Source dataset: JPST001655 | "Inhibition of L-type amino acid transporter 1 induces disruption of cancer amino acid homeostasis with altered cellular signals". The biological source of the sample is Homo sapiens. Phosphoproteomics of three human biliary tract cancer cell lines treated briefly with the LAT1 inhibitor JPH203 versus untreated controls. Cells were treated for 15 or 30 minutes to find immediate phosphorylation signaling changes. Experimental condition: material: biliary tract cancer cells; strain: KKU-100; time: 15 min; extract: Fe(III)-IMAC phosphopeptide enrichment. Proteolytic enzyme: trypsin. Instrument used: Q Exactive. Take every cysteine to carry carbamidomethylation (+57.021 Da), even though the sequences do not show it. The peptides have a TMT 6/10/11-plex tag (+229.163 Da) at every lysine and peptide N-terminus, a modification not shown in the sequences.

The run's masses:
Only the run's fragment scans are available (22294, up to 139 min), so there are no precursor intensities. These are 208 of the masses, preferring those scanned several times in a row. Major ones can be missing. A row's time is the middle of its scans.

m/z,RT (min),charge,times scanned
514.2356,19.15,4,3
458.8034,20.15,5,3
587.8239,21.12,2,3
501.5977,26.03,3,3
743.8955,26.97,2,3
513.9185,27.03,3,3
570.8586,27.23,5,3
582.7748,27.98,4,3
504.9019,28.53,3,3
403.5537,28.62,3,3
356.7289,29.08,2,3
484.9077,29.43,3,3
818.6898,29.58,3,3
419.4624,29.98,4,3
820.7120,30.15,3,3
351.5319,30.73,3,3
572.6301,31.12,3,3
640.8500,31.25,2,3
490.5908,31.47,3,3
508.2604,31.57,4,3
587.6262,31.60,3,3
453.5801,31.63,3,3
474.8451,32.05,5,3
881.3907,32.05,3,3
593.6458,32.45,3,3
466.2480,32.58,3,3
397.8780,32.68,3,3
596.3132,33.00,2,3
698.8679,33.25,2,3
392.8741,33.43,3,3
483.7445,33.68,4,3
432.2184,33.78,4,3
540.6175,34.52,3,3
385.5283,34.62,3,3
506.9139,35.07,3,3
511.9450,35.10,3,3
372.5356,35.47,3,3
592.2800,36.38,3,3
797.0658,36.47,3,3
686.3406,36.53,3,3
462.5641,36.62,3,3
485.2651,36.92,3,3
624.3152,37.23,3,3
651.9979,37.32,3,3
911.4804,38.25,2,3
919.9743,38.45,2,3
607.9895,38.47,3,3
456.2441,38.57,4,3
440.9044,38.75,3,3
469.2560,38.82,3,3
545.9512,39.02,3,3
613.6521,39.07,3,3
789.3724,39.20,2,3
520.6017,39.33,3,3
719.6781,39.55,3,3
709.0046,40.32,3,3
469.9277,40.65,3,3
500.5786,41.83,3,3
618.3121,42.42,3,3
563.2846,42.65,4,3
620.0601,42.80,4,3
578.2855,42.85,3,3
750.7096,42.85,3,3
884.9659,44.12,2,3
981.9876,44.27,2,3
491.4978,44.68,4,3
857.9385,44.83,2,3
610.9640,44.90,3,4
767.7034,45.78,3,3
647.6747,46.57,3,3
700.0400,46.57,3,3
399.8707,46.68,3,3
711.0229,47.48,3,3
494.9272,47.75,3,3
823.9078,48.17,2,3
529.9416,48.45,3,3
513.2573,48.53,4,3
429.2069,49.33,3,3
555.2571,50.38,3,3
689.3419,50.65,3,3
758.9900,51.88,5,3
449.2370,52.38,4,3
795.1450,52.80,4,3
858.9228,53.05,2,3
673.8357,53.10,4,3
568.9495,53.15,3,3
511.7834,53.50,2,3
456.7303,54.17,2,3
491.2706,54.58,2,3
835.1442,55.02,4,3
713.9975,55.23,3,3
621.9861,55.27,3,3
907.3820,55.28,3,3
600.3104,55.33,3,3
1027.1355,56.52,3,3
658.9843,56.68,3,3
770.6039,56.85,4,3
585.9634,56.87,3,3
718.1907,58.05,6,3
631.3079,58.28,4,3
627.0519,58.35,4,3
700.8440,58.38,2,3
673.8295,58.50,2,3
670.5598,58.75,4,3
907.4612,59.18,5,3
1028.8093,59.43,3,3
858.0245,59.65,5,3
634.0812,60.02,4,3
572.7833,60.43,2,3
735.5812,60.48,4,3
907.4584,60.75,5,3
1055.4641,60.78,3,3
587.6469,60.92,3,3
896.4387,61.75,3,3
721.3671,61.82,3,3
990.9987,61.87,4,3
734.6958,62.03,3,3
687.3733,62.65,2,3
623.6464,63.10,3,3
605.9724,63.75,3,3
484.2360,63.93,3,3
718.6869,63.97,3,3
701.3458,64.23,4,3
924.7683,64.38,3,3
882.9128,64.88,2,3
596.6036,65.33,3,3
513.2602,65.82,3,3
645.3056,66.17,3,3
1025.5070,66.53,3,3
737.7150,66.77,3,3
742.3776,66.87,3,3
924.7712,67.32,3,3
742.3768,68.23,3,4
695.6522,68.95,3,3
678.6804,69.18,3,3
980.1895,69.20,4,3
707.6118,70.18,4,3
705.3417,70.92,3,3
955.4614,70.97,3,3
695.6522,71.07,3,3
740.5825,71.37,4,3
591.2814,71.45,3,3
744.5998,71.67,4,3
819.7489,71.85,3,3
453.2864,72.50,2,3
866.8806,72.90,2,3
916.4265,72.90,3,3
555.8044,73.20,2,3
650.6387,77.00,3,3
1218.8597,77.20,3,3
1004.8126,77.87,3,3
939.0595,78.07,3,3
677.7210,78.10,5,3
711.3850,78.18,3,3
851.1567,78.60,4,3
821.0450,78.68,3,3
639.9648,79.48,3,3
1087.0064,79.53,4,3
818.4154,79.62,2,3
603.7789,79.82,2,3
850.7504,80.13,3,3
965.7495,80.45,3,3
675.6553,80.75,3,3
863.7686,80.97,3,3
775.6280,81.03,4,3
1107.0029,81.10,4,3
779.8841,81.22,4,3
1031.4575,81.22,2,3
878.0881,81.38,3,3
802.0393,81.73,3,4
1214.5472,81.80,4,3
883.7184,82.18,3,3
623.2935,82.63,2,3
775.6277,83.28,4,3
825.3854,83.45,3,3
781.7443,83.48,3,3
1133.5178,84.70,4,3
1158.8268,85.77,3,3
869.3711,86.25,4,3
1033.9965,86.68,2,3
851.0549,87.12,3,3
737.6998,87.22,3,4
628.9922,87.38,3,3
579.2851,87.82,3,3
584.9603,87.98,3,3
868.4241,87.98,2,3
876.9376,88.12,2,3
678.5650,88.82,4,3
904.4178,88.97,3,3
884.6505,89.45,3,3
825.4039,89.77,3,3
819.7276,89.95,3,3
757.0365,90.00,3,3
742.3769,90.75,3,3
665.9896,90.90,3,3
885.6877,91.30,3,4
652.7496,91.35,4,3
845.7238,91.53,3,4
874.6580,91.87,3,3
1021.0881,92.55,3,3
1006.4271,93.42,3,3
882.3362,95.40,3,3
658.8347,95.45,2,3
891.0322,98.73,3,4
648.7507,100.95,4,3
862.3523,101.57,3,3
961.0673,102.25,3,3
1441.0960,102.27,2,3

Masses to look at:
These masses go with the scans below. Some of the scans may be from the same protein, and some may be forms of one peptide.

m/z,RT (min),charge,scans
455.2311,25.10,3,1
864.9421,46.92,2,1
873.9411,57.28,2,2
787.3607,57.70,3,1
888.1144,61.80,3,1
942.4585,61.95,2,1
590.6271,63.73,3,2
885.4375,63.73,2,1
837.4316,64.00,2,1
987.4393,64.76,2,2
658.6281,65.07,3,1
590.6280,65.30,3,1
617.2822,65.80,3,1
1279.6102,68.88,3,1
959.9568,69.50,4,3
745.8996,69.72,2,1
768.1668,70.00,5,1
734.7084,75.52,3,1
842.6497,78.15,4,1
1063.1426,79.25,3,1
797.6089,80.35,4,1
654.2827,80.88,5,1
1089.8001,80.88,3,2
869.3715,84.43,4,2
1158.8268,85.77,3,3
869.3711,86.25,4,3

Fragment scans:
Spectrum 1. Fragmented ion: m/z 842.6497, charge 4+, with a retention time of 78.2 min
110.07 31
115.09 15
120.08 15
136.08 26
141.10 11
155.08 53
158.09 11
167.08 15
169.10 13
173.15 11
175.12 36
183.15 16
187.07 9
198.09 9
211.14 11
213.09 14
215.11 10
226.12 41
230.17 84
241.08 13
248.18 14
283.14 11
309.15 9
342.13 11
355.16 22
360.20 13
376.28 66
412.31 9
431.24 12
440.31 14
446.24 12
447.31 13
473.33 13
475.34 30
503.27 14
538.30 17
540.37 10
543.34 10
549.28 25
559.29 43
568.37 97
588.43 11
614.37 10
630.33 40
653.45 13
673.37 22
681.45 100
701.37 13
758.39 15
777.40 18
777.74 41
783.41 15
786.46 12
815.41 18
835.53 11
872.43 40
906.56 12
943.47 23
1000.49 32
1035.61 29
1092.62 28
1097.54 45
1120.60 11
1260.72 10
Interpretation: PLQLPGAEGPAIS(+79.97)DGEEGGGEPGAGGGAAGAAGAGR, confident, 99%
Source protein: La-related protein 1 (LARP1, Q6PKG0)
Interpreted peaks: 681.45 -> b(4) | 568.37 -> b(3) | 230.17 -> intact tag | 155.08 -> int. PG | 1097.54 -> y(15) | 559.29 -> y(7) | 226.12 -> int. PGA | 872.43 -> y(12) | 630.33 -> y(8) | 175.12 -> y(1) | 1000.49 -> y(14) | 1035.61 -> b(8) | 1092.62 -> b(9) | 549.28 -> y(15)++ | 943.47 -> y(13) | 355.16 -> int. PGAE | 815.41 -> y(11) | 183.15 -> int. LP-CO | 758.39 -> y(10) | 440.31 -> b(2) | 653.45 -> a(4) | 701.37 -> y(9) | 169.10 -> int. PA | 360.20 -> y(4) | 431.24 -> y(5) | 906.56 -> b(7) | 158.09 -> y(1)-NH3 | 835.53 -> b(6) | 141.10 -> int. PA-CO | 211.14 -> int. LP | 283.14 -> int. PGAG | 215.11 -> y(2)-NH3 | 1260.72 -> b(11) | 540.37 -> a(3) | 187.07 -> int. EG | 412.31 -> a(2)

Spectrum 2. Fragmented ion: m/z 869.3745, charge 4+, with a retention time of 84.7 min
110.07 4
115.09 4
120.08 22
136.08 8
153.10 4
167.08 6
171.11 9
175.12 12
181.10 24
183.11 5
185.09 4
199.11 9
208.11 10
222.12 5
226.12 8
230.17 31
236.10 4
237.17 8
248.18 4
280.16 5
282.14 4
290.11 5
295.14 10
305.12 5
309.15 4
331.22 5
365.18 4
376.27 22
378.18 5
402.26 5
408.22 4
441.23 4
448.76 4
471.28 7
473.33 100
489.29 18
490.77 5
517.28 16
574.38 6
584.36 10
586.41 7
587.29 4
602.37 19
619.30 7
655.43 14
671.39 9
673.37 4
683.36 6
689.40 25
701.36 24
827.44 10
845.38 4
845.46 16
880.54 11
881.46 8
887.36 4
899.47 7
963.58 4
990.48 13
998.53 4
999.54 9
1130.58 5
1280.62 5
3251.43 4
Interpretation: TASISSS(+79.97)PS(+79.97)EGT(+79.97)PTVGSYGCTPQS(+79.97)LPK, doubtful, 30% / TASISS(+79.97)SPSEGT(+79.97)PTVGSYGCT(+79.97)PQS(+79.97)LPK, doubtful, 15% / TASISS(+79.97)SPS(+79.97)EGT(+79.97)PTVGSYGCTPQS(+79.97)LPK, doubtful, 10% / TASISS(+79.97)SPSEGT(+79.97)PT(+79.97)VGSYGCTPQS(+79.97)LPK, doubtful, 5% / none of these, tentative, 40%
Positional isomers that this scan does not fully resolve.
Source protein: La-related protein 1 (LARP1, Q6PKG0), if the peptide is right
Interpreted peaks, assuming the first: 473.33 -> y(2) | 230.17 -> intact tag | 689.40 -> b(5) | 181.10 -> int. PT-H2O | 376.27 -> y(1) | 602.37 -> b(4) | 489.29 -> b(3) | 845.46 -> b(7)-H3PO4 | 655.43 -> y(4)-H3PO4 | 880.54 -> y(6)-H3PO4 | 584.36 -> b(4)-H2O | 171.11 -> int. PT-CO | 199.11 -> int. PT | 671.39 -> b(5)-H2O | 226.12 -> int. PQ | 136.08 -> imm(Y) | 237.17 -> y(2)++ | 586.41 -> y(3) | 471.28 -> b(3)-H2O | 574.38 -> a(4) | 402.26 -> b(2) | 331.22 -> b(1) | 441.23 -> y(5)++

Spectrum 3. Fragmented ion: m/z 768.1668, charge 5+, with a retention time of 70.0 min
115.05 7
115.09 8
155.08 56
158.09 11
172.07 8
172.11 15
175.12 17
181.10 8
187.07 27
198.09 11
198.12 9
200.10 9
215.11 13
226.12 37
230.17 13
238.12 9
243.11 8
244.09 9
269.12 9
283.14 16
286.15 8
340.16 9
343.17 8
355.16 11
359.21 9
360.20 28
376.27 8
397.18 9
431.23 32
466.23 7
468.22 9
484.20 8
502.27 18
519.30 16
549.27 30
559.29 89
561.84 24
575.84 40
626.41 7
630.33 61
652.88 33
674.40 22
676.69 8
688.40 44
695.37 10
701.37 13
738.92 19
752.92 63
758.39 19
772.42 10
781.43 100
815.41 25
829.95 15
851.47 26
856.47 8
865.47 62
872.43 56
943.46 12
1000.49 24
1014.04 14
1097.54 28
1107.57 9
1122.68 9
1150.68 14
Against scan 1, this peptide measures about 469.23 Da heavier. Shared peaks include scan 1's y(9), y(10), y(11), y(12), y(13), y(14), y(15) and y(15)++. Moved by the same mass: that scan's b(4) to 1150.68 (b(8) here).
Interpretation: ESPRPLQLPGAEGPAIS(+79.97)DGEEGGGEPGAGGGAAGAAGAGR, confident, 99%
Source protein: La-related protein 1 (LARP1, Q6PKG0)
Interpreted peaks: 781.43 -> b(13)++ | 559.29 -> y(7) | 752.92 -> b(12)++ | 865.47 -> b(15)++ | 630.33 -> y(8) | 155.08 -> int. PG | 872.43 -> y(12) | 688.40 -> b(11)++ | 575.84 -> b(8)++ | 226.12 -> int. PGA | 652.88 -> b(10)++ | 431.23 -> y(5) | 549.27 -> y(15)++ | 360.20 -> y(4) | 1097.54 -> y(15) | 187.07 -> int. EG | 815.41 -> y(11) | 1000.49 -> y(14) | 758.39 -> y(10) | 502.27 -> y(6) | 175.12 -> y(1) | 283.14 -> int. PGAG | 519.30 -> b(7)++ | 829.95 -> b(14)++ | 1014.04 -> b(18)-H3PO4++ | 1150.68 -> b(8) | 230.17 -> intact tag | 701.37 -> y(9) | 215.11 -> y(2)-NH3 | 943.46 -> y(13) | 355.16 -> int. PGAE | 158.09 -> y(1)-NH3 | 772.42 -> b(13)-H2O++ | 1122.68 -> a(8) | 340.16 -> int. PGAGG | 397.18 -> int. PGAGGG | 200.10 -> int. GAA | 244.09 -> int. EGG | 359.21 -> b(1) | 286.15 -> y(3)-NH3 | 243.11 -> int. GAGG | 856.47 -> b(15)-H2O++ | 343.17 -> y(4)-NH3 | 172.07 -> int. GGG | 115.05 -> int. GG

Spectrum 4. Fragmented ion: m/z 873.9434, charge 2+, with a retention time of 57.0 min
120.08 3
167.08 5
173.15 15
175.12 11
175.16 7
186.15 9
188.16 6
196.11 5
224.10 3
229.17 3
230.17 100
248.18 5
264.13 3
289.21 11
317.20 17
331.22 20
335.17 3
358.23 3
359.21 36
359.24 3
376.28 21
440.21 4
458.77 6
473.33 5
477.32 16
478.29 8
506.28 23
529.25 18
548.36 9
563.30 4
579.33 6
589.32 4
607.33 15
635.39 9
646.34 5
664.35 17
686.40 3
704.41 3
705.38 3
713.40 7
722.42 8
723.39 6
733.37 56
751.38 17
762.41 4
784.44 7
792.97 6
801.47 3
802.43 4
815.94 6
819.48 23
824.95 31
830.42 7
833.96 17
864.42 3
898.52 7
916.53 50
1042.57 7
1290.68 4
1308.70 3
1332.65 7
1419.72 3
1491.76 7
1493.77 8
Interpretation: EFTGS(+79.97)PPSSATK, confident, 99%
Source protein: TBC1 domain family member 5 (TBC1D5, Q92609)
Interpreted peaks: 230.17 -> intact tag | 733.37 -> b(5)-H3PO4 | 916.53 -> y(7) | 359.21 -> b(1) | 824.95 -> p-H3PO4++ | 506.28 -> b(2) | 819.48 -> y(6) | 376.28 -> y(1) | 331.22 -> a(1) | 664.35 -> b(4) | 477.32 -> y(2) | 607.33 -> b(3) | 548.36 -> y(3) | 635.39 -> y(4) | 478.29 -> a(2) | 722.42 -> y(5) | 1042.57 -> y(9)-H3PO4 | 898.52 -> y(7)-H2O | 830.42 -> b(6)-H3PO4 | 579.33 -> a(3) | 458.77 -> y(7)++ | 646.34 -> b(4)-H2O | 589.32 -> b(3)-H2O | 440.21 -> int. PPSSA | 1290.68 -> y(11)-H3PO4 | 801.47 -> y(6)-H2O | 704.41 -> y(5)-H2O | 120.08 -> imm(F)

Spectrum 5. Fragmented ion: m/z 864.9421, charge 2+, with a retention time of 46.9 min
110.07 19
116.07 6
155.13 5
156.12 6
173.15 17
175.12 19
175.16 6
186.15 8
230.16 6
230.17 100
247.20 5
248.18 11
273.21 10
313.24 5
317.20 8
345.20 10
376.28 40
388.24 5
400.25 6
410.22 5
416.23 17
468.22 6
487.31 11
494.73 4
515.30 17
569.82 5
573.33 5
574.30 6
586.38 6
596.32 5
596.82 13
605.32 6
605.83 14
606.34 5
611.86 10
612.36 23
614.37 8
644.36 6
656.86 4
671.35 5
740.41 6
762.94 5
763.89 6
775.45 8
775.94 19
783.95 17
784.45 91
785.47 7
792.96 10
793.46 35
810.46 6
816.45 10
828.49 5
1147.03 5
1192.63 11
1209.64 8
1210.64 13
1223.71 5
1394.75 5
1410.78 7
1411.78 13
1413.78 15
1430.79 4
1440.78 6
Interpretation: DAVVGRPS(+79.97)M(+15.99)DK, confident, 99%
Source protein: Atlastin-3 (ATL3, Q6DD88)
Interpreted peaks: 230.17 -> intact tag | 376.28 -> y(1) | 416.23 -> b(2) | 515.30 -> b(3) | 487.31 -> a(3) | 345.20 -> b(1) | 317.20 -> a(1) | 614.37 -> b(4) | 586.38 -> a(4) | 810.46 -> b(6)-NH3 | 388.24 -> a(2)

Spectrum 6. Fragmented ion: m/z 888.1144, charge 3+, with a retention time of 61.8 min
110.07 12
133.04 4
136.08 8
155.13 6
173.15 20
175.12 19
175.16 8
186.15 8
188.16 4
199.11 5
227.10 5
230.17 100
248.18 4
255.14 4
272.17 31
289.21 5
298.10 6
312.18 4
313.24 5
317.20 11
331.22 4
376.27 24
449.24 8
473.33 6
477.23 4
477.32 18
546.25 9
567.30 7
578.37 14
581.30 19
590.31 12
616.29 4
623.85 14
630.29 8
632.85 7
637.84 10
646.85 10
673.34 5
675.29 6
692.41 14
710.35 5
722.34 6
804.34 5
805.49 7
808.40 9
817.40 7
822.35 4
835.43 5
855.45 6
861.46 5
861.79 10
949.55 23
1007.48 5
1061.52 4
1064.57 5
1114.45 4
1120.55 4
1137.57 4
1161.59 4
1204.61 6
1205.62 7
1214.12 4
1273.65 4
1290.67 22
Interpretation: SCS(+79.97)EEKIPEDGSLNTTK, confident, 99%
Source protein: TGF-beta receptor type-2 (TGFBR2, P37173)
Interpreted peaks: 230.17 -> intact tag | 376.27 -> y(1) | 949.55 -> y(7) | 1290.67 -> y(10) | 581.30 -> b(6)-H3PO4++ | 477.32 -> y(2) | 692.41 -> y(4) | 578.37 -> y(3) | 317.20 -> b(1) | 637.84 -> b(7)-H3PO4++ | 546.25 -> b(3)-H3PO4 | 808.40 -> b(10)-H3PO4++ | 449.24 -> a(2) | 630.29 -> b(6)++ | 805.49 -> y(5) | 855.45 -> p-H3PO4+++ | 675.29 -> b(4)-H3PO4 | 804.34 -> b(5)-H3PO4 | 1064.57 -> y(8) | 289.21 -> a(1) | 1161.59 -> b(6)-H3PO4 | 477.23 -> b(2) | 133.04 -> imm(C(cam)) | 1273.65 -> y(10)-NH3

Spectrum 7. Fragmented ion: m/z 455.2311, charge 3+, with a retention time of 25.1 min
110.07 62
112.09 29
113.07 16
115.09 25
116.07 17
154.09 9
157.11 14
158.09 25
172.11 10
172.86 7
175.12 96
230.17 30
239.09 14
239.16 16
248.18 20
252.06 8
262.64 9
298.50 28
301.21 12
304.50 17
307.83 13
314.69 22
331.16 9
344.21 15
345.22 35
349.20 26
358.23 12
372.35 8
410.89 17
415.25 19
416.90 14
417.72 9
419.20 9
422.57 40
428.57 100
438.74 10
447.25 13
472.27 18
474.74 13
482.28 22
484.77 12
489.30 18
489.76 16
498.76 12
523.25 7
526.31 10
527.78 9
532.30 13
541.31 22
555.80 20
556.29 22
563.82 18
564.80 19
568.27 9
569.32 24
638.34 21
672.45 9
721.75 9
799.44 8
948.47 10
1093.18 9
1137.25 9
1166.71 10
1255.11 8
Interpretation: AGGGRS(+79.97)SHGIR, confident, 98%
Source protein: Casein kinase I isoform gamma-2 (CSNK1G2, P78368)
Interpreted peaks: 175.12 -> y(1) | 110.07 -> imm(H) | 422.57 -> p-H3PO4+++ | 345.22 -> y(3) | 230.17 -> intact tag | 112.09 -> imm(R-NH3) | 349.20 -> b(6)-H3PO4++ | 158.09 -> y(1)-NH3 | 569.32 -> y(5) | 314.69 -> b(5)++ | 482.28 -> y(4) | 638.34 -> y(6)-H3PO4 | 415.25 -> b(3) | 472.27 -> b(4) | 489.76 -> b(9)-H3PO4++ | 157.11 -> y(1)-H2O | 301.21 -> b(1) | 358.23 -> b(2)

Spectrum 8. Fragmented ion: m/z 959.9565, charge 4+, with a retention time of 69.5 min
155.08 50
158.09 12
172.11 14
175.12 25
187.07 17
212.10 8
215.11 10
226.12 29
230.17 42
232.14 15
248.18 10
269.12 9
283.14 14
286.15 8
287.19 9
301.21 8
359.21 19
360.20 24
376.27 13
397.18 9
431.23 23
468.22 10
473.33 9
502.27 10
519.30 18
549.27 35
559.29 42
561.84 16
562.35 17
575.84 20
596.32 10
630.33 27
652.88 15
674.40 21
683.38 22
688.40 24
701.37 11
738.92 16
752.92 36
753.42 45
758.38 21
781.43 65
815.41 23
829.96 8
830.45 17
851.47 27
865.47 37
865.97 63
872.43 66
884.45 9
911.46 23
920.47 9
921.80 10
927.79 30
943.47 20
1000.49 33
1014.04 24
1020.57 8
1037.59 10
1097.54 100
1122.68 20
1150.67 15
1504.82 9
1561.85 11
Same neutral mass as scan 3, in a different charge state. The peaks in common include that scan's y(9), y(10), y(11), y(12), y(13), y(14), y(15) and y(15)++.
Interpretation: ESPRPLQLPGAEGPAIS(+79.97)DGEEGGGEPGAGGGAAGAAGAGR, confident, 99%
Source protein: La-related protein 1 (LARP1, Q6PKG0)
Interpreted peaks: 1097.54 -> y(15) | 872.43 -> y(12) | 781.43 -> b(13)++ | 865.97 -> b(15)++ 13C | 155.08 -> int. PG | 753.42 -> b(12)++ 13C | 559.29 -> y(7) | 230.17 -> intact tag | 865.47 -> b(15)++ | 752.92 -> b(12)++ | 549.27 -> y(15)++ | 1000.49 -> y(14) | 226.12 -> int. PGA | 630.33 -> y(8) | 175.12 -> y(1) | 1014.04 -> b(18)-H3PO4++ | 360.20 -> y(4) | 688.40 -> b(11)++ | 815.41 -> y(11) | 431.23 -> y(5) | 758.38 -> y(10) | 575.84 -> b(8)++ | 943.47 -> y(13) | 1122.68 -> a(8) | 359.21 -> b(1) | 519.30 -> b(7)++ | 187.07 -> int. EG | 232.14 -> y(2) | 1150.67 -> b(8) | 652.88 -> b(10)++ | 283.14 -> int. PGAG | 158.09 -> y(1)-NH3 | 701.37 -> y(9) | 1561.85 -> b(13) | 1037.59 -> b(7) | 215.11 -> y(2)-NH3 | 502.27 -> y(6) | 1504.82 -> b(12) | 397.18 -> int. PGAGGG | 1020.57 -> b(7)-NH3 | 829.96 -> b(14)++ | 286.15 -> y(3)-NH3

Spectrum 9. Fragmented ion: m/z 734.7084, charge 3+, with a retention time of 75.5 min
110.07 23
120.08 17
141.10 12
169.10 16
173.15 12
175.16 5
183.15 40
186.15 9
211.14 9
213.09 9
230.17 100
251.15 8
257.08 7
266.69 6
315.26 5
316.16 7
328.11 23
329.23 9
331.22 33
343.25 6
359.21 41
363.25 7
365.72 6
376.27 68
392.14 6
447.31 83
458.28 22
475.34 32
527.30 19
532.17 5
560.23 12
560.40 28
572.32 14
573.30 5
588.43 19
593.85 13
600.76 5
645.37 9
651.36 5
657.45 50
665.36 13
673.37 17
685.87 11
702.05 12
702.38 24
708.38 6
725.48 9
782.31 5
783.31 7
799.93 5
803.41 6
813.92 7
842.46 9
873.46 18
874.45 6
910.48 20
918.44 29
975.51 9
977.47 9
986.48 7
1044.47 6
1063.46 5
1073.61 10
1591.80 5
Interpretation: EPAFEDITLES(+79.97)ERK, confident, 98%
Source protein: Pre-mRNA-processing factor 40 homolog A (PRPF40A, O75400)
Interpreted peaks: 230.17 -> intact tag | 376.27 -> y(1) | 359.21 -> b(1) | 918.44 -> b(6) | 702.38 -> p-H3PO4+++ 13C | 527.30 -> b(3) | 873.46 -> y(13)-H3PO4++ | 120.08 -> imm(F) | 593.85 -> y(8)-H3PO4++ | 702.05 -> p-H3PO4+++ | 560.23 -> int. PAFED | 1073.61 -> y(7)-H3PO4 | 316.16 -> int. PAF | 392.14 -> int. FED | 266.69 -> y(2)++ | 803.41 -> b(5) | 365.72 -> y(4)-H3PO4++ | 651.36 -> y(9)-H3PO4++

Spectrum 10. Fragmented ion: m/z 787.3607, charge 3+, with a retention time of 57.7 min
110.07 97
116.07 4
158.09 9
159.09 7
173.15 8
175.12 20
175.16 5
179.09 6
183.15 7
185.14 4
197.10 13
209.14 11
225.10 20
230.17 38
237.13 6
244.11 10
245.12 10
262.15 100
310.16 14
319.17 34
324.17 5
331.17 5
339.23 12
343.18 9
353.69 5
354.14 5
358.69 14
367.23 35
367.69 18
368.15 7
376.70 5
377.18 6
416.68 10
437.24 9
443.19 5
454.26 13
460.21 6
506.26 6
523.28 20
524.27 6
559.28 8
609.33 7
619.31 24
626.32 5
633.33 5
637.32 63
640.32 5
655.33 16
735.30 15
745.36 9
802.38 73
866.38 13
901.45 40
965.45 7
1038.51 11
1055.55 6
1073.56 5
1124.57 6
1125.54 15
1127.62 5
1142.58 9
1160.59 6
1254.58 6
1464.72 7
Interpretation: HSS(+79.97)NPPLESHVGWVM(+15.99)DSR, fairly confident, 95%
Source protein: La-related protein 1 (LARP1, Q6PKG0)
Interpreted peaks: 262.15 -> y(2) | 110.07 -> imm(H) | 802.38 -> y(7)-CH4SO | 637.32 -> b(4)-H3PO4 | 901.45 -> y(8)-CH4SO | 230.17 -> intact tag | 367.23 -> b(1) | 319.17 -> b(4)-H3PO4++ | 175.12 -> y(1) | 523.28 -> b(3)-H3PO4 | 225.10 -> int. SH | 367.69 -> b(5)-H3PO4++ | 1125.54 -> y(10)-CH4SO | 735.30 -> b(4) | 866.38 -> y(7) | 197.10 -> int. SH-CO | 454.26 -> b(2) | 339.23 -> a(1) | 209.14 -> int. HV-CO | 1038.51 -> y(9)-CH4SO | 244.11 -> int. GW | 416.68 -> b(5)++ | 245.12 -> y(2)-NH3 | 745.36 -> y(6)-CH4SO | 437.24 -> int. PPLE | 343.18 -> int. VGW | 158.09 -> y(1)-NH3 | 559.28 -> y(5)-CH4SO | 159.09 -> imm(W) | 368.15 -> b(4)++ | 965.45 -> y(8) | 1464.72 -> y(13)-CH4SO | 1254.58 -> y(11)-CH4SO | 460.21 -> y(4)-CH4SO | 1160.59 -> b(9)-H3PO4 | 237.13 -> int. HV | 524.27 -> int. PPLES | 377.18 -> y(3) | 324.17 -> int. SHV | 354.14 -> int. ESH | 1073.56 -> b(8)-H3PO4

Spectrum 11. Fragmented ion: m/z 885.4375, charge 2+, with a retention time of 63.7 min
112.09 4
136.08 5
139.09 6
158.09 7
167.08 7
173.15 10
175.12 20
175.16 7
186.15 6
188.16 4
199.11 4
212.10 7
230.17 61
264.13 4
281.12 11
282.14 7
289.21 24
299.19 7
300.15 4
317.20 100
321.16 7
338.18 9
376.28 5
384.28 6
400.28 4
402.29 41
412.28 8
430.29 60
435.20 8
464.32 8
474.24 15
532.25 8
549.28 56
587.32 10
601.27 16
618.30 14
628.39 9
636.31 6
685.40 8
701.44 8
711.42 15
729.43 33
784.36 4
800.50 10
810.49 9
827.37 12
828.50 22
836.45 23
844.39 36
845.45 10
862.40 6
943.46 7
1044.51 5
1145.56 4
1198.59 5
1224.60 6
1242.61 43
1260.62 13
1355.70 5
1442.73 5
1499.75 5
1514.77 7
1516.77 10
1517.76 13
Interpretation: SLPTTVPES(+79.97)PNYR, confident, 99%
Source protein: La-related protein 1 (LARP1, Q6PKG0)
Interpreted peaks: 317.20 -> b(1) | 230.17 -> intact tag | 430.29 -> b(2) | 549.28 -> y(4) | 1242.61 -> y(11)-H3PO4 | 402.29 -> a(2) | 844.39 -> y(7)-H3PO4 | 729.43 -> b(5) | 289.21 -> a(1) | 836.45 -> p-H3PO4++ | 828.50 -> b(6) | 175.12 -> y(1) | 711.42 -> b(5)-H2O | 618.30 -> y(5)-H3PO4 | 800.50 -> a(6) | 338.18 -> y(2) | 628.39 -> b(4) | 810.49 -> b(6)-H2O | 412.28 -> b(2)-H2O | 701.44 -> a(5) | 435.20 -> y(3)-NH3 | 532.25 -> y(4)-NH3 | 282.14 -> int. PTT-H2O | 212.10 -> int. PN | 321.16 -> y(2)-NH3 | 158.09 -> y(1)-NH3 | 943.46 -> y(8)-H3PO4 | 1044.51 -> y(9)-H3PO4 | 136.08 -> imm(Y) | 1355.70 -> y(12)-H3PO4 | 1145.56 -> y(10)-H3PO4 | 300.15 -> int. PTT | 199.11 -> int. PT | 112.09 -> imm(R-NH3)

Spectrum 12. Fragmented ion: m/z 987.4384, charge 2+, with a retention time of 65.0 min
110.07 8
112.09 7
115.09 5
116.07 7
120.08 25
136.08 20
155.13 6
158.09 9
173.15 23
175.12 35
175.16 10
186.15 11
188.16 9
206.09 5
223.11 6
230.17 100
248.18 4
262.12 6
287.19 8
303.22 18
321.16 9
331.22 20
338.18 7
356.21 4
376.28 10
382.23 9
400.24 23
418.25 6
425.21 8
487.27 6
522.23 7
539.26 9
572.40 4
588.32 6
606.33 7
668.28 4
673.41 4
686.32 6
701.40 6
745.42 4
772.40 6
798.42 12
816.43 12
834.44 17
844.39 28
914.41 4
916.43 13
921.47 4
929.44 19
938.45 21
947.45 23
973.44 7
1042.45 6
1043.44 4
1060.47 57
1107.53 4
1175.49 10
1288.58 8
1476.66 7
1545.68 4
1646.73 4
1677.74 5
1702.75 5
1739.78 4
Interpretation: TS(+79.97)STLDSEGTFNSYR, tentative, 55% / TSS(+79.97)TLDSEGTFNSYR, doubtful, 35% / TSST(+79.97)LDSEGTFNSYR, doubtful, 10%
Positional isomers that this scan does not fully resolve.
Source protein: TBC1 domain family member 5 (TBC1D5, Q92609)
Interpreted peaks, assuming the first: 230.17 -> intact tag | 1060.47 -> y(9) | 175.12 -> y(1) | 844.39 -> y(7) | 120.08 -> imm(F) | 400.24 -> b(2)-H3PO4 | 938.45 -> p-H3PO4++ | 136.08 -> imm(Y) | 331.22 -> b(1) | 303.22 -> a(1) | 816.43 -> b(6)-H3PO4 | 1175.49 -> y(10) | 539.26 -> y(4) | 321.16 -> y(2)-NH3 | 158.09 -> y(1)-NH3 | 425.21 -> y(3) | 1476.66 -> y(13) | 973.44 -> y(8) | 522.23 -> y(4)-NH3 | 112.09 -> imm(R-NH3) | 338.18 -> y(2) | 487.27 -> b(3)-H3PO4 | 686.32 -> y(5) | 588.32 -> b(4)-H3PO4 | 701.40 -> b(5)-H3PO4 | 262.12 -> int. FN | 1042.45 -> y(9)-H2O | 1043.44 -> y(9)-NH3 | 668.28 -> b(4)-H2O | 914.41 -> b(6) | 1545.68 -> y(14)-H3PO4

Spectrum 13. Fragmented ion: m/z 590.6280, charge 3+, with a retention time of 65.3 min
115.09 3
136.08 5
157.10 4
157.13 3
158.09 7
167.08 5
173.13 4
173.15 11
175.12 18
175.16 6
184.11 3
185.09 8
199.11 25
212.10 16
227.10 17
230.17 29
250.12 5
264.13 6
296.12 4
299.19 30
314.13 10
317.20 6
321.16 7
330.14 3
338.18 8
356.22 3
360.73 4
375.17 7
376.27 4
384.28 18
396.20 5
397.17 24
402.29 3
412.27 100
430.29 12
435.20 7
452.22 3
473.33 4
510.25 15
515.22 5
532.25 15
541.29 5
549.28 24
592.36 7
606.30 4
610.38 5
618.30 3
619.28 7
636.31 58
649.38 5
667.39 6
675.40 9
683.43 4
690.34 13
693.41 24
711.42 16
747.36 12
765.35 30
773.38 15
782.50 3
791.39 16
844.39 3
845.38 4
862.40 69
The same neutral mass as scan 11, at another charge, but 2 min later. A modification may sit on another residue here, which would move the fragments between the two sites. Recurring here: scan 11's y(1), y(2) and y(4).
Interpretation: S(+79.97)LPTTVPESPNYR, fairly confident, 95%
Source protein: La-related protein 1 (LARP1, Q6PKG0)
Interpreted peaks: 412.27 -> b(2)-H3PO4 | 862.40 -> y(7) | 636.31 -> y(5) | 765.35 -> y(6) | 230.17 -> intact tag | 199.11 -> int. PT | 549.28 -> y(4) | 397.17 -> b(1) | 175.12 -> y(1) | 227.10 -> int. PE | 711.42 -> b(5)-H3PO4 | 791.39 -> b(5)-H2O | 212.10 -> int. PN | 510.25 -> b(2) | 532.25 -> y(4)-NH3 | 690.34 -> b(4)-H2O | 314.13 -> int. PES | 338.18 -> y(2) | 185.09 -> int. SP | 321.16 -> y(2)-NH3 | 619.28 -> y(5)-NH3 | 158.09 -> y(1)-NH3 | 375.17 -> int. PNY | 435.20 -> y(3)-NH3 | 136.08 -> imm(Y) | 167.08 -> int. SP-H2O | 610.38 -> b(4)-H3PO4 | 296.12 -> int. PES-H2O | 845.38 -> y(7)-NH3 | 157.10 -> int. SP-CO | 618.30 -> y(5)-H2O | 452.22 -> y(3) | 844.39 -> y(7)-H2O | 184.11 -> int. PN-CO

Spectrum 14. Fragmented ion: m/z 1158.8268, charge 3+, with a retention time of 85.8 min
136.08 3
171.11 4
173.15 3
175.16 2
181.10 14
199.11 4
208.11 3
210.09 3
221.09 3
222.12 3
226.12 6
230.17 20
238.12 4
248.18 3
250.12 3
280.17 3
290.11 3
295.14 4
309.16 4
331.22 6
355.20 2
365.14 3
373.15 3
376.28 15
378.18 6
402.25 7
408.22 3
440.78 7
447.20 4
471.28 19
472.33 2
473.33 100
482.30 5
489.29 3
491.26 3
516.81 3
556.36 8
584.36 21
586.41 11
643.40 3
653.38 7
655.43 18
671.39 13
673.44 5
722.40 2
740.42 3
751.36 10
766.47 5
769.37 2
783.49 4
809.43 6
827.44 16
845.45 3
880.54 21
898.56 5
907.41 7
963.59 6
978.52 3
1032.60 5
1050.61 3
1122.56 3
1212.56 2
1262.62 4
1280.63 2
Interpretation: not identified

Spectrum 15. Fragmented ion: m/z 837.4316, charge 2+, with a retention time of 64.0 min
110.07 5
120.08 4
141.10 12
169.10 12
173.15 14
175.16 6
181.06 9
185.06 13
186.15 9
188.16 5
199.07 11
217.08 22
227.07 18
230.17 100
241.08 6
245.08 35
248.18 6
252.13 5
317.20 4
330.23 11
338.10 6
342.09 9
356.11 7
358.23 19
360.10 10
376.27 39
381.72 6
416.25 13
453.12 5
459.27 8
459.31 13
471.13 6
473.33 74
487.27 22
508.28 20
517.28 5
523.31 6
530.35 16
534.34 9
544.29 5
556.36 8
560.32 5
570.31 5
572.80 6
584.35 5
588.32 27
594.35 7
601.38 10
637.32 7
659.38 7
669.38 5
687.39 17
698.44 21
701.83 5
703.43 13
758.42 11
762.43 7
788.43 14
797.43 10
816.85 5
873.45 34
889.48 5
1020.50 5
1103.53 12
Interpretation: QETVADFT(+79.97)PK, confident, 99%
Source protein: Pre-mRNA-processing factor 40 homolog A (PRPF40A, O75400)
Interpreted peaks: 230.17 -> intact tag | 473.33 -> y(2) | 376.27 -> y(1) | 873.45 -> b(6) | 588.32 -> b(3) | 487.27 -> b(2) | 358.23 -> b(1) | 687.39 -> b(4) | 703.43 -> y(4)-H3PO4 | 330.23 -> a(1) | 758.42 -> b(5) | 556.36 -> y(3)-H3PO4 | 459.27 -> a(2) | 637.32 -> y(3)-NH3 | 560.32 -> a(3) | 570.31 -> b(3)-H2O | 669.38 -> b(4)-H2O | 120.08 -> imm(F)

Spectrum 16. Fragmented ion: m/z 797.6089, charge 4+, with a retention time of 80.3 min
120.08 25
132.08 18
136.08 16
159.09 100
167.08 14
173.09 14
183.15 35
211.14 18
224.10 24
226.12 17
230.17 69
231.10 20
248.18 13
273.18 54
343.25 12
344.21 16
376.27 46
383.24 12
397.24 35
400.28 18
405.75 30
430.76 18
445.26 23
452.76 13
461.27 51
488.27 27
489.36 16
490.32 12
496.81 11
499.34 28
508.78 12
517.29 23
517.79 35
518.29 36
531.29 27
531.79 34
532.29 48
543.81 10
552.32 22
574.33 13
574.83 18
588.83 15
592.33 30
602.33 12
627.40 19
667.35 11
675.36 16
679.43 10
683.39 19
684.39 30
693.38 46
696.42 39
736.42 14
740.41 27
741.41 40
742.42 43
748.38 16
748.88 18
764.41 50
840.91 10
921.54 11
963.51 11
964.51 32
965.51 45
Interpretation: NTFTAWS(+79.97)DEESDYEIDDRDVNK, tentative, 55% / NTFTAWSDEES(+79.97)DYEIDDRDVNK, tentative, 40%
Positional isomers that this scan does not fully resolve.
Source protein: La-related protein 1 (LARP1, Q6PKG0)
Interpreted peaks, assuming the first: 159.09 -> imm(W) | 230.17 -> intact tag | 764.41 -> b(5) | 693.38 -> b(4) | 376.27 -> y(1) | 592.33 -> b(3) | 488.27 -> y(6)++ | 120.08 -> imm(F) | 445.26 -> b(2) | 748.88 -> y(10)++ 13C | 430.76 -> y(5)++ | 136.08 -> imm(Y) | 748.38 -> y(10)++ | 344.21 -> b(1) | 675.36 -> b(4)-H2O | 736.42 -> a(5) | 490.32 -> y(2) | 602.33 -> y(8)++

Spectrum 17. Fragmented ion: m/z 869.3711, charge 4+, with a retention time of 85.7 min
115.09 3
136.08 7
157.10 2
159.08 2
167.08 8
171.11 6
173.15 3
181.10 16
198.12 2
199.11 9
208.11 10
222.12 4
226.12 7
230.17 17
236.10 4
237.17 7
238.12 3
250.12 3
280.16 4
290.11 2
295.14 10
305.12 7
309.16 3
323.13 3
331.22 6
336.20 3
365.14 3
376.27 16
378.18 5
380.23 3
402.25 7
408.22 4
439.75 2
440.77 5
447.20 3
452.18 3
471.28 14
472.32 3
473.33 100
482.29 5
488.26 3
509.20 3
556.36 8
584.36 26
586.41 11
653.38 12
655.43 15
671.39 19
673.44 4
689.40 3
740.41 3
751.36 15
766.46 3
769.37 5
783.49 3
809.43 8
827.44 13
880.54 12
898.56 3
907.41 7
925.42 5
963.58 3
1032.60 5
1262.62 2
Interpretation: TASIS(+79.97)SS(+79.97)PS(+79.97)EGTPTVGSYGCTPQS(+79.97)LPK, doubtful, 25% / TAS(+79.97)ISS(+79.97)S(+79.97)PS(+79.97)EGTPTVGSYGCTPQSLPK, doubtful, 25% / TASISS(+79.97)S(+79.97)PS(+79.97)EGTPTVGSYGCTPQS(+79.97)LPK, doubtful, 10% / TASIS(+79.97)S(+79.97)SPS(+79.97)EGTPTVGSYGCTPQS(+79.97)LPK, doubtful, 5% / none of these, doubtful, 35%
Positional isomers that this scan does not fully resolve.
Source protein: La-related protein 1 (LARP1, Q6PKG0), if the peptide is right
Interpreted peaks, assuming the first: 473.33 -> y(2) | 584.36 -> b(4)-H2O | 671.39 -> b(5)-H3PO4 | 230.17 -> intact tag | 376.27 -> y(1) | 181.10 -> int. TP-H2O | 751.36 -> b(5)-H2O | 655.43 -> y(4)-H3PO4 | 471.28 -> b(3)-H2O | 880.54 -> y(6)-H3PO4 | 586.41 -> y(3) | 199.11 -> int. TP | 237.17 -> y(2)++ | 136.08 -> imm(Y) | 226.12 -> int. PQ | 402.25 -> b(2) | 171.11 -> int. TP-CO | 331.22 -> b(1) | 925.42 -> b(7)-H3PO4 | 440.77 -> y(6)-H3PO4++ | 769.37 -> b(5) | 783.49 -> y(5)-H3PO4 | 365.14 -> int. GSYG | 159.08 -> int. AS | 198.12 -> int. PQ-CO | 157.10 -> int. VG

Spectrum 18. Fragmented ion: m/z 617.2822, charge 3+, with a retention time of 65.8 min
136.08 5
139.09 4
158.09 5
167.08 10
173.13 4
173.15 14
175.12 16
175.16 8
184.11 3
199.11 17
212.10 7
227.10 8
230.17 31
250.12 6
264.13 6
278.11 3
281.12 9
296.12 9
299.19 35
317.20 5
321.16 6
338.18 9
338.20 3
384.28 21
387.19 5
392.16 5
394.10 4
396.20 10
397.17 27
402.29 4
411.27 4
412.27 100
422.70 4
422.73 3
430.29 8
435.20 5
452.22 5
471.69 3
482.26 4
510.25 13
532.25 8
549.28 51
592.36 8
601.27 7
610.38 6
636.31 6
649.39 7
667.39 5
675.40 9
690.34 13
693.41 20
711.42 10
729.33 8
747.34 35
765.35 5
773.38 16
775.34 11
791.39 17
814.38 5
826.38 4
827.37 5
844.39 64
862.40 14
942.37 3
Compared with scan 13, this peptide measures about 79.96 Da heavier. The peaks in common include scan 13's b(1), b(2), y(1), y(2), y(3) and y(4). Shifted by that mass: that scan's y(7) to 942.37.
Interpretation: S(+79.97)LPTTVPES(+79.97)PNYR, leaning, 65% / S(+79.97)LPTT(+79.97)VPESPNYR, doubtful, 30% / S(+79.97)LPT(+79.97)TVPESPNYR, doubtful, 5%
Positional isomers that this scan does not fully resolve.
Source protein: La-related protein 1 (LARP1, Q6PKG0)
Interpreted peaks, assuming the first: 412.27 -> b(2)-H3PO4 | 844.39 -> y(7)-H3PO4 | 549.28 -> y(4) | 747.34 -> y(6)-H3PO4 | 230.17 -> intact tag | 397.17 -> b(1) | 199.11 -> int. PT | 791.39 -> b(5)-H2O | 175.12 -> y(1) | 690.34 -> b(4)-H2O | 510.25 -> b(2) | 711.42 -> b(5)-H3PO4 | 338.18 -> y(2) | 532.25 -> y(4)-NH3 | 227.10 -> int. PE | 212.10 -> int. PN | 250.12 -> int. NY-CO | 610.38 -> b(4)-H3PO4 | 321.16 -> y(2)-NH3 | 136.08 -> imm(Y) | 435.20 -> y(3)-NH3 | 452.22 -> y(3) | 158.09 -> y(1)-NH3 | 422.70 -> y(7)-H3PO4++ | 482.26 -> a(2) | 394.10 -> int. PES(+79.97) | 184.11 -> int. PN-CO | 942.37 -> y(7) | 471.69 -> y(7)++ | 278.11 -> int. NY

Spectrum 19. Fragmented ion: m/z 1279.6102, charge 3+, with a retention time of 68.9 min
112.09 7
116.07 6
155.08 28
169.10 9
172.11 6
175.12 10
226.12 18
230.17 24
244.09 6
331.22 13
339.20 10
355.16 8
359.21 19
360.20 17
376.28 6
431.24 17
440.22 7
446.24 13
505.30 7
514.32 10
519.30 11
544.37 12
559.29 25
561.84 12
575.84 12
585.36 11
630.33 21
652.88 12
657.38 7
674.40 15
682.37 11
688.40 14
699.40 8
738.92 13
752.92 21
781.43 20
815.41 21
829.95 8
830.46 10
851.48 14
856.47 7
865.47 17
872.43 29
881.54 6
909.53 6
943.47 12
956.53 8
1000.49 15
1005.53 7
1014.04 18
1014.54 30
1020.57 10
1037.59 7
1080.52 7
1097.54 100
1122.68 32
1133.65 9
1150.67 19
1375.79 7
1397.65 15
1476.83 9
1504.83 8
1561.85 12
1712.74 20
Same neutral mass as scan 3, at another charge. Shared peaks include scan 3's y(5), y(7), y(8), y(11), y(12), y(13), y(14) and y(15).
Interpretation: ESPRPLQLPGAEGPAIS(+79.97)DGEEGGGEPGAGGGAAGAAGAGR, confident, 99%
Source protein: La-related protein 1 (LARP1, Q6PKG0)
Interpreted peaks: 1097.54 -> y(15) | 1122.68 -> a(8) | 1014.54 -> b(18)-H3PO4++ 13C | 872.43 -> y(12) | 155.08 -> int. PG | 559.29 -> y(7) | 230.17 -> intact tag | 752.92 -> b(12)++ | 630.33 -> y(8) | 815.41 -> y(11) | 1712.74 -> y(22) | 781.43 -> b(13)++ | 1150.67 -> b(8) | 359.21 -> b(1) | 226.12 -> int. PGA | 1014.04 -> b(18)-H3PO4++ | 431.24 -> y(5) | 865.47 -> b(15)++ | 360.20 -> y(4) | 1397.65 -> y(19) | 1000.49 -> y(14) | 688.40 -> b(11)++ | 446.24 -> b(2) | 331.22 -> a(1) | 1561.85 -> b(13) | 943.47 -> y(13) | 575.84 -> b(8)++ | 652.88 -> b(10)++ | 519.30 -> b(7)++ | 682.37 -> b(4)-NH3 | 175.12 -> y(1) | 339.20 -> int. PLQ | 830.46 -> b(14)++ 13C | 1020.57 -> b(7)-NH3 | 169.10 -> int. PA | 1133.65 -> b(8)-NH3 | 1476.83 -> a(12) | 355.16 -> int. PGAE | 956.53 -> b(17)-H3PO4++ | 699.40 -> b(4) | 829.95 -> b(14)++ | 1504.83 -> b(12) | 856.47 -> b(15)-H2O++ | 1080.52 -> y(15)-NH3 | 1375.79 -> b(11) | 112.09 -> imm(R-NH3) | 1037.59 -> b(7) | 909.53 -> b(6) | 881.54 -> a(6) | 244.09 -> int. EGG

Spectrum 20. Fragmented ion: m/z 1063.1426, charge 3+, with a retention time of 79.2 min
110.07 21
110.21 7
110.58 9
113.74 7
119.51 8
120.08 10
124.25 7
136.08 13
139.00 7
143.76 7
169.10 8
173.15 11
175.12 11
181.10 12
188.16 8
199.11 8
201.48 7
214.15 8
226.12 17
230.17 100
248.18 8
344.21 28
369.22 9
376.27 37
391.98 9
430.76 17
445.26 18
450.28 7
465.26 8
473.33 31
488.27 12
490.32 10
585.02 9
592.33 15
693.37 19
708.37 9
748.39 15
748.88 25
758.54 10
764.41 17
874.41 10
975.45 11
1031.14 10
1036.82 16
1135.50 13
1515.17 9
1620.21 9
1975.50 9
Interpretation: NTFTAWS(+79.97)DEESDYEIDDRDVNK, tentative, 60% / NTFTAWSDEES(+79.97)DYEIDDRDVNK, doubtful, 25% / none of these, doubtful, 15%
Positional isomers that this scan does not fully resolve.
Source protein: La-related protein 1 (LARP1, Q6PKG0)
Interpreted peaks, assuming the first: 230.17 -> intact tag | 376.27 -> y(1) | 344.21 -> b(1) | 748.88 -> y(10)++ 13C | 693.37 -> b(4) | 445.26 -> b(2) | 764.41 -> b(5) | 430.76 -> y(5)++ | 592.33 -> b(3) | 748.39 -> y(10)++ | 136.08 -> imm(Y) | 488.27 -> y(6)++ | 490.32 -> y(2) | 120.08 -> imm(F)

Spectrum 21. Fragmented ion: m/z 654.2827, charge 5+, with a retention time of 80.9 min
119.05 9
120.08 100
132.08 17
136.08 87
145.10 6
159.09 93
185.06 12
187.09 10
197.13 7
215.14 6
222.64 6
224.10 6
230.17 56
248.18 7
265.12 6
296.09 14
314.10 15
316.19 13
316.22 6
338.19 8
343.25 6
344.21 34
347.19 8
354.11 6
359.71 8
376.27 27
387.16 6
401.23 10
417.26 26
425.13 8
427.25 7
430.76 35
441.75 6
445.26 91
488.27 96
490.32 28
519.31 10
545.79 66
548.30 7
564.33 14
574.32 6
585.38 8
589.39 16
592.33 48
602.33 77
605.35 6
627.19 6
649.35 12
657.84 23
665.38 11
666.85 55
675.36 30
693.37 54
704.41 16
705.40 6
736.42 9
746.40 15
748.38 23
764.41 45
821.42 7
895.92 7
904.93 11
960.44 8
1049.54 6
Interpretation: NTFTAWS(+79.97)DEES(+79.97)DYEIDDRDVNK, confident, 98%
Source protein: La-related protein 1 (LARP1, Q6PKG0)
Interpreted peaks: 120.08 -> imm(F) | 488.27 -> y(6)++ | 159.09 -> imm(W) | 445.26 -> b(2) | 136.08 -> imm(Y) | 602.33 -> y(8)++ | 545.79 -> y(7)++ | 230.17 -> intact tag | 666.85 -> y(9)++ | 693.37 -> b(4) | 592.33 -> b(3) | 764.41 -> b(5) | 430.76 -> y(5)++ | 344.21 -> b(1) | 675.36 -> b(4)-H2O | 490.32 -> y(2) | 376.27 -> y(1) | 417.26 -> a(2) | 748.38 -> y(10)++ | 657.84 -> y(9)-H2O++ | 589.39 -> y(3) | 704.41 -> y(4) | 746.40 -> b(5)-H2O | 564.33 -> a(3) | 904.93 -> y(13)-H3PO4++ | 665.38 -> a(4) | 736.42 -> a(5) | 427.25 -> b(2)-H2O | 316.22 -> a(1) | 574.32 -> b(3)-H2O | 387.16 -> int. DDR

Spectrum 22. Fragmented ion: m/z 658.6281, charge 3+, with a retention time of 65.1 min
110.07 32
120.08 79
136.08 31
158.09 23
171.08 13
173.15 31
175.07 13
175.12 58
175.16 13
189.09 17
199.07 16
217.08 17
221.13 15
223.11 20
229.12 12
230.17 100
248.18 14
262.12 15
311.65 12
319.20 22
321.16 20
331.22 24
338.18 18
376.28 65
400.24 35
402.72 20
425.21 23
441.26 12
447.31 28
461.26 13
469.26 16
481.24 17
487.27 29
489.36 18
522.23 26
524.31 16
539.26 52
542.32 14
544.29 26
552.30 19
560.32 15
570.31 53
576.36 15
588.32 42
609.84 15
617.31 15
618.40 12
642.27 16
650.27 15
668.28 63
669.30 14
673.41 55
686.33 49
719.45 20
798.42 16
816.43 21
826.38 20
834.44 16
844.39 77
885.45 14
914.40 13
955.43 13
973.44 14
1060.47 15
Interpretation: TS(+79.97)STLDSEGTFNSYR, leaning, 80% / TSS(+79.97)TLDSEGTFNSYR, doubtful, 15%
Positional isomers that this scan does not fully resolve.
Source protein: TBC1 domain family member 5 (TBC1D5, Q92609)
Interpreted peaks, assuming the first: 230.17 -> intact tag | 120.08 -> imm(F) | 844.39 -> y(7) | 668.28 -> b(4)-H2O | 175.12 -> y(1) | 539.26 -> y(4) | 686.33 -> y(5) | 588.32 -> b(4)-H3PO4 | 400.24 -> b(2)-H3PO4 | 136.08 -> imm(Y) | 487.27 -> b(3)-H3PO4 | 522.23 -> y(4)-NH3 | 331.22 -> b(1) | 425.21 -> y(3) | 158.09 -> y(1)-NH3 | 816.43 -> b(6)-H3PO4 | 321.16 -> y(2)-NH3 | 826.38 -> y(7)-H2O | 338.18 -> y(2) | 189.09 -> int. ST | 217.08 -> int. SE | 199.07 -> int. SE-H2O | 1060.47 -> y(9) | 262.12 -> int. FN | 669.30 -> y(5)-NH3 | 973.44 -> y(8) | 955.43 -> y(8)-H2O | 171.08 -> int. ST-H2O | 914.40 -> b(6) | 229.12 -> int. LD

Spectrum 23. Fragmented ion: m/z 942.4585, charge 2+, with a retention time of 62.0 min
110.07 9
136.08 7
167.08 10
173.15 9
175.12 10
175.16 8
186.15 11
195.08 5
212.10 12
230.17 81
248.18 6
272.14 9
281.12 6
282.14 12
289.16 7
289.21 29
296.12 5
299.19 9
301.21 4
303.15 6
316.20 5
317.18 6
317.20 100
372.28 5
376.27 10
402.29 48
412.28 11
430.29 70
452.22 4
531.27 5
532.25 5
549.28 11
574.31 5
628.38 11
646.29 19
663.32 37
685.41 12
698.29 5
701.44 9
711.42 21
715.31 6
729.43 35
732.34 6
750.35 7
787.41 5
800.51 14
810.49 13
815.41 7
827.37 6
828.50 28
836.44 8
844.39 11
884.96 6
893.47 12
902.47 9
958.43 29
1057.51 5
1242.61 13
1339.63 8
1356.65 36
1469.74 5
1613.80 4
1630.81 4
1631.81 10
Compared with scan 13, this peptide measures about 114.04 Da heavier. Moved by the same mass: scan 13's y(1) to 289.16 (y(2) here), y(2) to 452.22 (y(3) here), y(4) to 663.32 (y(5) here).
Interpretation: SLPTTVPES(+79.97)PNYRN, confident, 98%
Source protein: La-related protein 1 (LARP1, Q6PKG0)
Interpreted peaks: 317.20 -> b(1) | 230.17 -> intact tag | 430.29 -> b(2) | 402.29 -> a(2) | 663.32 -> y(5) | 1356.65 -> y(12)-H3PO4 | 729.43 -> b(5) | 289.21 -> a(1) | 958.43 -> y(8)-H3PO4 | 828.50 -> b(6) | 711.42 -> b(5)-H2O | 646.29 -> y(5)-NH3 | 800.51 -> a(6) | 810.49 -> b(6)-H2O | 893.47 -> p-H3PO4++ | 212.10 -> int. PN | 628.38 -> b(4) | 412.28 -> b(2)-H2O | 272.14 -> y(2)-NH3 | 701.44 -> a(5) | 289.16 -> y(2) | 136.08 -> imm(Y) | 732.34 -> y(6)-H3PO4 | 1057.51 -> y(9)-H3PO4 | 1469.74 -> y(13)-H3PO4 | 531.27 -> int. PNYR | 452.22 -> y(3)

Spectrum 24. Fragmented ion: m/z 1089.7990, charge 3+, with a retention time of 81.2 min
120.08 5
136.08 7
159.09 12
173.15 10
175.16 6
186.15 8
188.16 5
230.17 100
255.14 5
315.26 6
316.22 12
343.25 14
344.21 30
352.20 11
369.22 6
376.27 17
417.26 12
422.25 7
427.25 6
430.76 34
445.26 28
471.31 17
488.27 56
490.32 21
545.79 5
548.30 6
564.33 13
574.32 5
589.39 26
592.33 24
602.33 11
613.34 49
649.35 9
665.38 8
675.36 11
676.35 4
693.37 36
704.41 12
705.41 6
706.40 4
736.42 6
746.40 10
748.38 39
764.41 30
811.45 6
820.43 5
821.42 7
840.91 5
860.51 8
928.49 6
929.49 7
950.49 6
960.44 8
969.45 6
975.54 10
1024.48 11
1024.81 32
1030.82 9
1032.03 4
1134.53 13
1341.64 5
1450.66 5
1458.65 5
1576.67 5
Same neutral mass as scan 21, at another charge and at about the same time. Recurring here: that scan's y(2), y(3), y(4), y(5)++, y(6)++, y(7)++, y(8)++ and y(10)++.
Interpretation: NTFTAWS(+79.97)DEES(+79.97)DYEIDDRDVNK, fairly confident, 95%
Source protein: La-related protein 1 (LARP1, Q6PKG0)
Interpreted peaks: 230.17 -> intact tag | 488.27 -> y(6)++ | 748.38 -> y(10)++ | 693.37 -> b(4) | 430.76 -> y(5)++ | 344.21 -> b(1) | 764.41 -> b(5) | 445.26 -> b(2) | 589.39 -> y(3) | 592.33 -> b(3) | 490.32 -> y(2) | 376.27 -> y(1) | 564.33 -> a(3) | 1134.53 -> b(8)-H3PO4 | 159.09 -> imm(W) | 704.41 -> y(4) | 316.22 -> a(1) | 417.26 -> a(2) | 602.33 -> y(8)++ | 675.36 -> b(4)-H2O | 746.40 -> b(5)-H2O | 975.54 -> y(6) | 665.38 -> a(4) | 860.51 -> y(5) | 422.25 -> y(5)-NH3++ | 136.08 -> imm(Y) | 969.45 -> y(14)-H3PO4++ | 950.49 -> b(6) | 736.42 -> a(5) | 427.25 -> b(2)-H2O | 545.79 -> y(7)++ | 120.08 -> imm(F) | 574.32 -> b(3)-H2O | 676.35 -> b(4)-NH3

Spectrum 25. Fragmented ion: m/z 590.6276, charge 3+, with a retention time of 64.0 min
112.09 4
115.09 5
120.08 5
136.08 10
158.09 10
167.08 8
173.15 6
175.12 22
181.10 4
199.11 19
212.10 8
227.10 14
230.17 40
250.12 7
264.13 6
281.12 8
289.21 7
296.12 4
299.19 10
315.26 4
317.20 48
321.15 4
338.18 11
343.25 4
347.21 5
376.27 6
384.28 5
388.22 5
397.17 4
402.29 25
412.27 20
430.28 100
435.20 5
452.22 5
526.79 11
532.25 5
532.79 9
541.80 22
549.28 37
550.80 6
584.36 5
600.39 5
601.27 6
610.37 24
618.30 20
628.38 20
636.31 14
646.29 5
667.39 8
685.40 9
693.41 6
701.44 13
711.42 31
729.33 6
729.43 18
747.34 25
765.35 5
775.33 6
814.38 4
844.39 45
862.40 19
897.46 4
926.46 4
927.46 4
The same neutral mass as scan 11, at another charge and at about the same time. Shared peaks include that scan's b(1), b(2), b(4), b(5), y(1), y(2) and y(4).
Interpretation: SLPTTVPES(+79.97)PNYR, tentative, 55% / SLPTT(+79.97)VPESPNYR, tentative, 40%
Positional isomers that this scan does not fully resolve.
Source protein: La-related protein 1 (LARP1, Q6PKG0)
Interpreted peaks, assuming the first: 430.28 -> b(2) | 317.20 -> b(1) | 844.39 -> y(7)-H3PO4 | 230.17 -> intact tag | 549.28 -> y(4) | 711.42 -> b(5)-H2O | 402.29 -> a(2) | 747.34 -> y(6)-H3PO4 | 610.37 -> b(4)-H2O | 175.12 -> y(1) | 618.30 -> y(5)-H3PO4 | 628.38 -> b(4) | 412.27 -> b(2)-H2O | 199.11 -> int. PT | 729.43 -> b(5) | 227.10 -> int. PE | 701.44 -> a(5) | 338.18 -> y(2) | 136.08 -> imm(Y) | 158.09 -> y(1)-NH3 | 212.10 -> int. PN | 289.21 -> a(1) | 600.39 -> a(4) | 435.20 -> y(3)-NH3 | 532.25 -> y(4)-NH3 | 452.22 -> y(3) | 112.09 -> imm(R-NH3) | 321.15 -> y(2)-NH3 | 181.10 -> int. PT-H2O

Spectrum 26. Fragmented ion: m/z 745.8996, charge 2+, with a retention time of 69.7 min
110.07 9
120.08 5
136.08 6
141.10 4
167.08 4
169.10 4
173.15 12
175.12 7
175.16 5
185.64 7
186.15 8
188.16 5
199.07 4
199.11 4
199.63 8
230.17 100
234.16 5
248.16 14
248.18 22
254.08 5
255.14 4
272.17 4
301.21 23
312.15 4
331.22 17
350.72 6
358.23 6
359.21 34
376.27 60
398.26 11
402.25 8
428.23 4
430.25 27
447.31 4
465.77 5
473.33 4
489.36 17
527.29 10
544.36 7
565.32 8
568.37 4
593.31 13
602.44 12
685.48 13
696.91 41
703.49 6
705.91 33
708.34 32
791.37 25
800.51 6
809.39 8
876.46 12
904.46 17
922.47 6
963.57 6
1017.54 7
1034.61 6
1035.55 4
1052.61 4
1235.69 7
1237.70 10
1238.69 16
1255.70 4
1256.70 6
Interpretation: EAYDT(+79.97)LIK, confident, 99%
Source protein: Tumor necrosis factor receptor superfamily member 6 (FAS, P25445)
Interpreted peaks: 230.17 -> intact tag | 376.27 -> y(1) | 696.91 -> p-H3PO4++ | 359.21 -> b(1) | 708.34 -> b(4) | 430.25 -> b(2) | 791.37 -> b(5)-H3PO4 | 904.46 -> b(6)-H3PO4 | 331.22 -> a(1) | 489.36 -> y(2) | 593.31 -> b(3) | 685.48 -> y(4)-H3PO4 | 602.44 -> y(3) | 565.32 -> a(3) | 402.25 -> a(2) | 1017.54 -> b(7)-H3PO4 | 800.51 -> y(5)-H3PO4 | 1034.61 -> y(7)-H3PO4 | 136.08 -> imm(Y) | 963.57 -> y(6)-H3PO4

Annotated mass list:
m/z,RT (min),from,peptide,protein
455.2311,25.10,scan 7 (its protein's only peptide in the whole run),AGGGRS(+79.97)SHGIR,CSNK1G2 (rests on one peptide)
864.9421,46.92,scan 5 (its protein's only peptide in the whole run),DAVVGRPS(+79.97)M(+15.99)DK,ATL3 (rests on one peptide)
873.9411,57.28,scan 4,EFTGS(+79.97)PPSSATK,TBC1D5
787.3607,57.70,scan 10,HSS(+79.97)NPPLESHVGWVM(+15.99)DSR,LARP1
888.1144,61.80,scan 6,SCS(+79.97)EEKIPEDGSLNTTK,TGFBR2
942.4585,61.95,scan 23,SLPTTVPES(+79.97)PNYRN,LARP1
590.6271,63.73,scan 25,SLPTTVPES(+79.97)PNYR (site uncertain),LARP1
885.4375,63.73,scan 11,SLPTTVPES(+79.97)PNYR,LARP1
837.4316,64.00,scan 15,QETVADFT(+79.97)PK,PRPF40A
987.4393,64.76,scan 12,TS(+79.97)STLDSEGTFNSYR (site uncertain),TBC1D5
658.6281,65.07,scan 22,TS(+79.97)STLDSEGTFNSYR (site uncertain),TBC1D5
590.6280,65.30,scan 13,S(+79.97)LPTTVPESPNYR,LARP1
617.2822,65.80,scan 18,S(+79.97)LPTTVPES(+79.97)PNYR (site uncertain),LARP1
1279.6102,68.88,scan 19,ESPRPLQLPGAEGPAIS(+79.97)DGEEGGGEPGAGGGAAGAAGAGR,LARP1
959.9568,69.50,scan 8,ESPRPLQLPGAEGPAIS(+79.97)DGEEGGGEPGAGGGAAGAAGAGR,LARP1
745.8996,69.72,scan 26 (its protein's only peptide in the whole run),EAYDT(+79.97)LIK,FAS (rests on one peptide)
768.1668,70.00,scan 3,ESPRPLQLPGAEGPAIS(+79.97)DGEEGGGEPGAGGGAAGAAGAGR,LARP1
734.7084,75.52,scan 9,EPAFEDITLES(+79.97)ERK,PRPF40A
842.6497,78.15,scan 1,PLQLPGAEGPAIS(+79.97)DGEEGGGEPGAGGGAAGAAGAGR,LARP1
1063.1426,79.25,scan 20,NTFTAWS(+79.97)DEESDYEIDDRDVNK (site uncertain),LARP1
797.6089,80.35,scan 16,NTFTAWS(+79.97)DEESDYEIDDRDVNK (site uncertain),LARP1
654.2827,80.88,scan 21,NTFTAWS(+79.97)DEES(+79.97)DYEIDDRDVNK,LARP1
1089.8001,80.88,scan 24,NTFTAWS(+79.97)DEES(+79.97)DYEIDDRDVNK,LARP1
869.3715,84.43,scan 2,TASISSS(+79.97)PS(+79.97)EGT(+79.97)PTVGSYGCTPQS(+79.97)LPK (only a guess),"LARP1, if the peptide is right"
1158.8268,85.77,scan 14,unknown,-
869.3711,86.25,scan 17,TASIS(+79.97)SS(+79.97)PS(+79.97)EGTPTVGSYGCTPQS(+79.97)LPK (only a guess),"LARP1, if the peptide is right"

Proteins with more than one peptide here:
- Scans 1, 3, 8, 10, 11, 13, 16, 18, 19, 20, 21, 23, 24 and 25: 6 peptides of La-related protein 1 (LARP1, Q6PKG0). These scans cover residues 74-113, 621-642, 766-779 and 822-839 of its 1096 residues. Scans 2 and 17 may belong here too.
- Scans 4, 12 and 22: 2 peptides of TBC1 domain family member 5 (TBC1D5, Q92609). These scans cover residues 42-56 and 550-561 of its 795 residues.
- Scans 9 and 15: 2 peptides of Pre-mRNA-processing factor 40 homolog A (PRPF40A, O75400). These scans cover residues 366-375 and 777-790 of its 957 residues.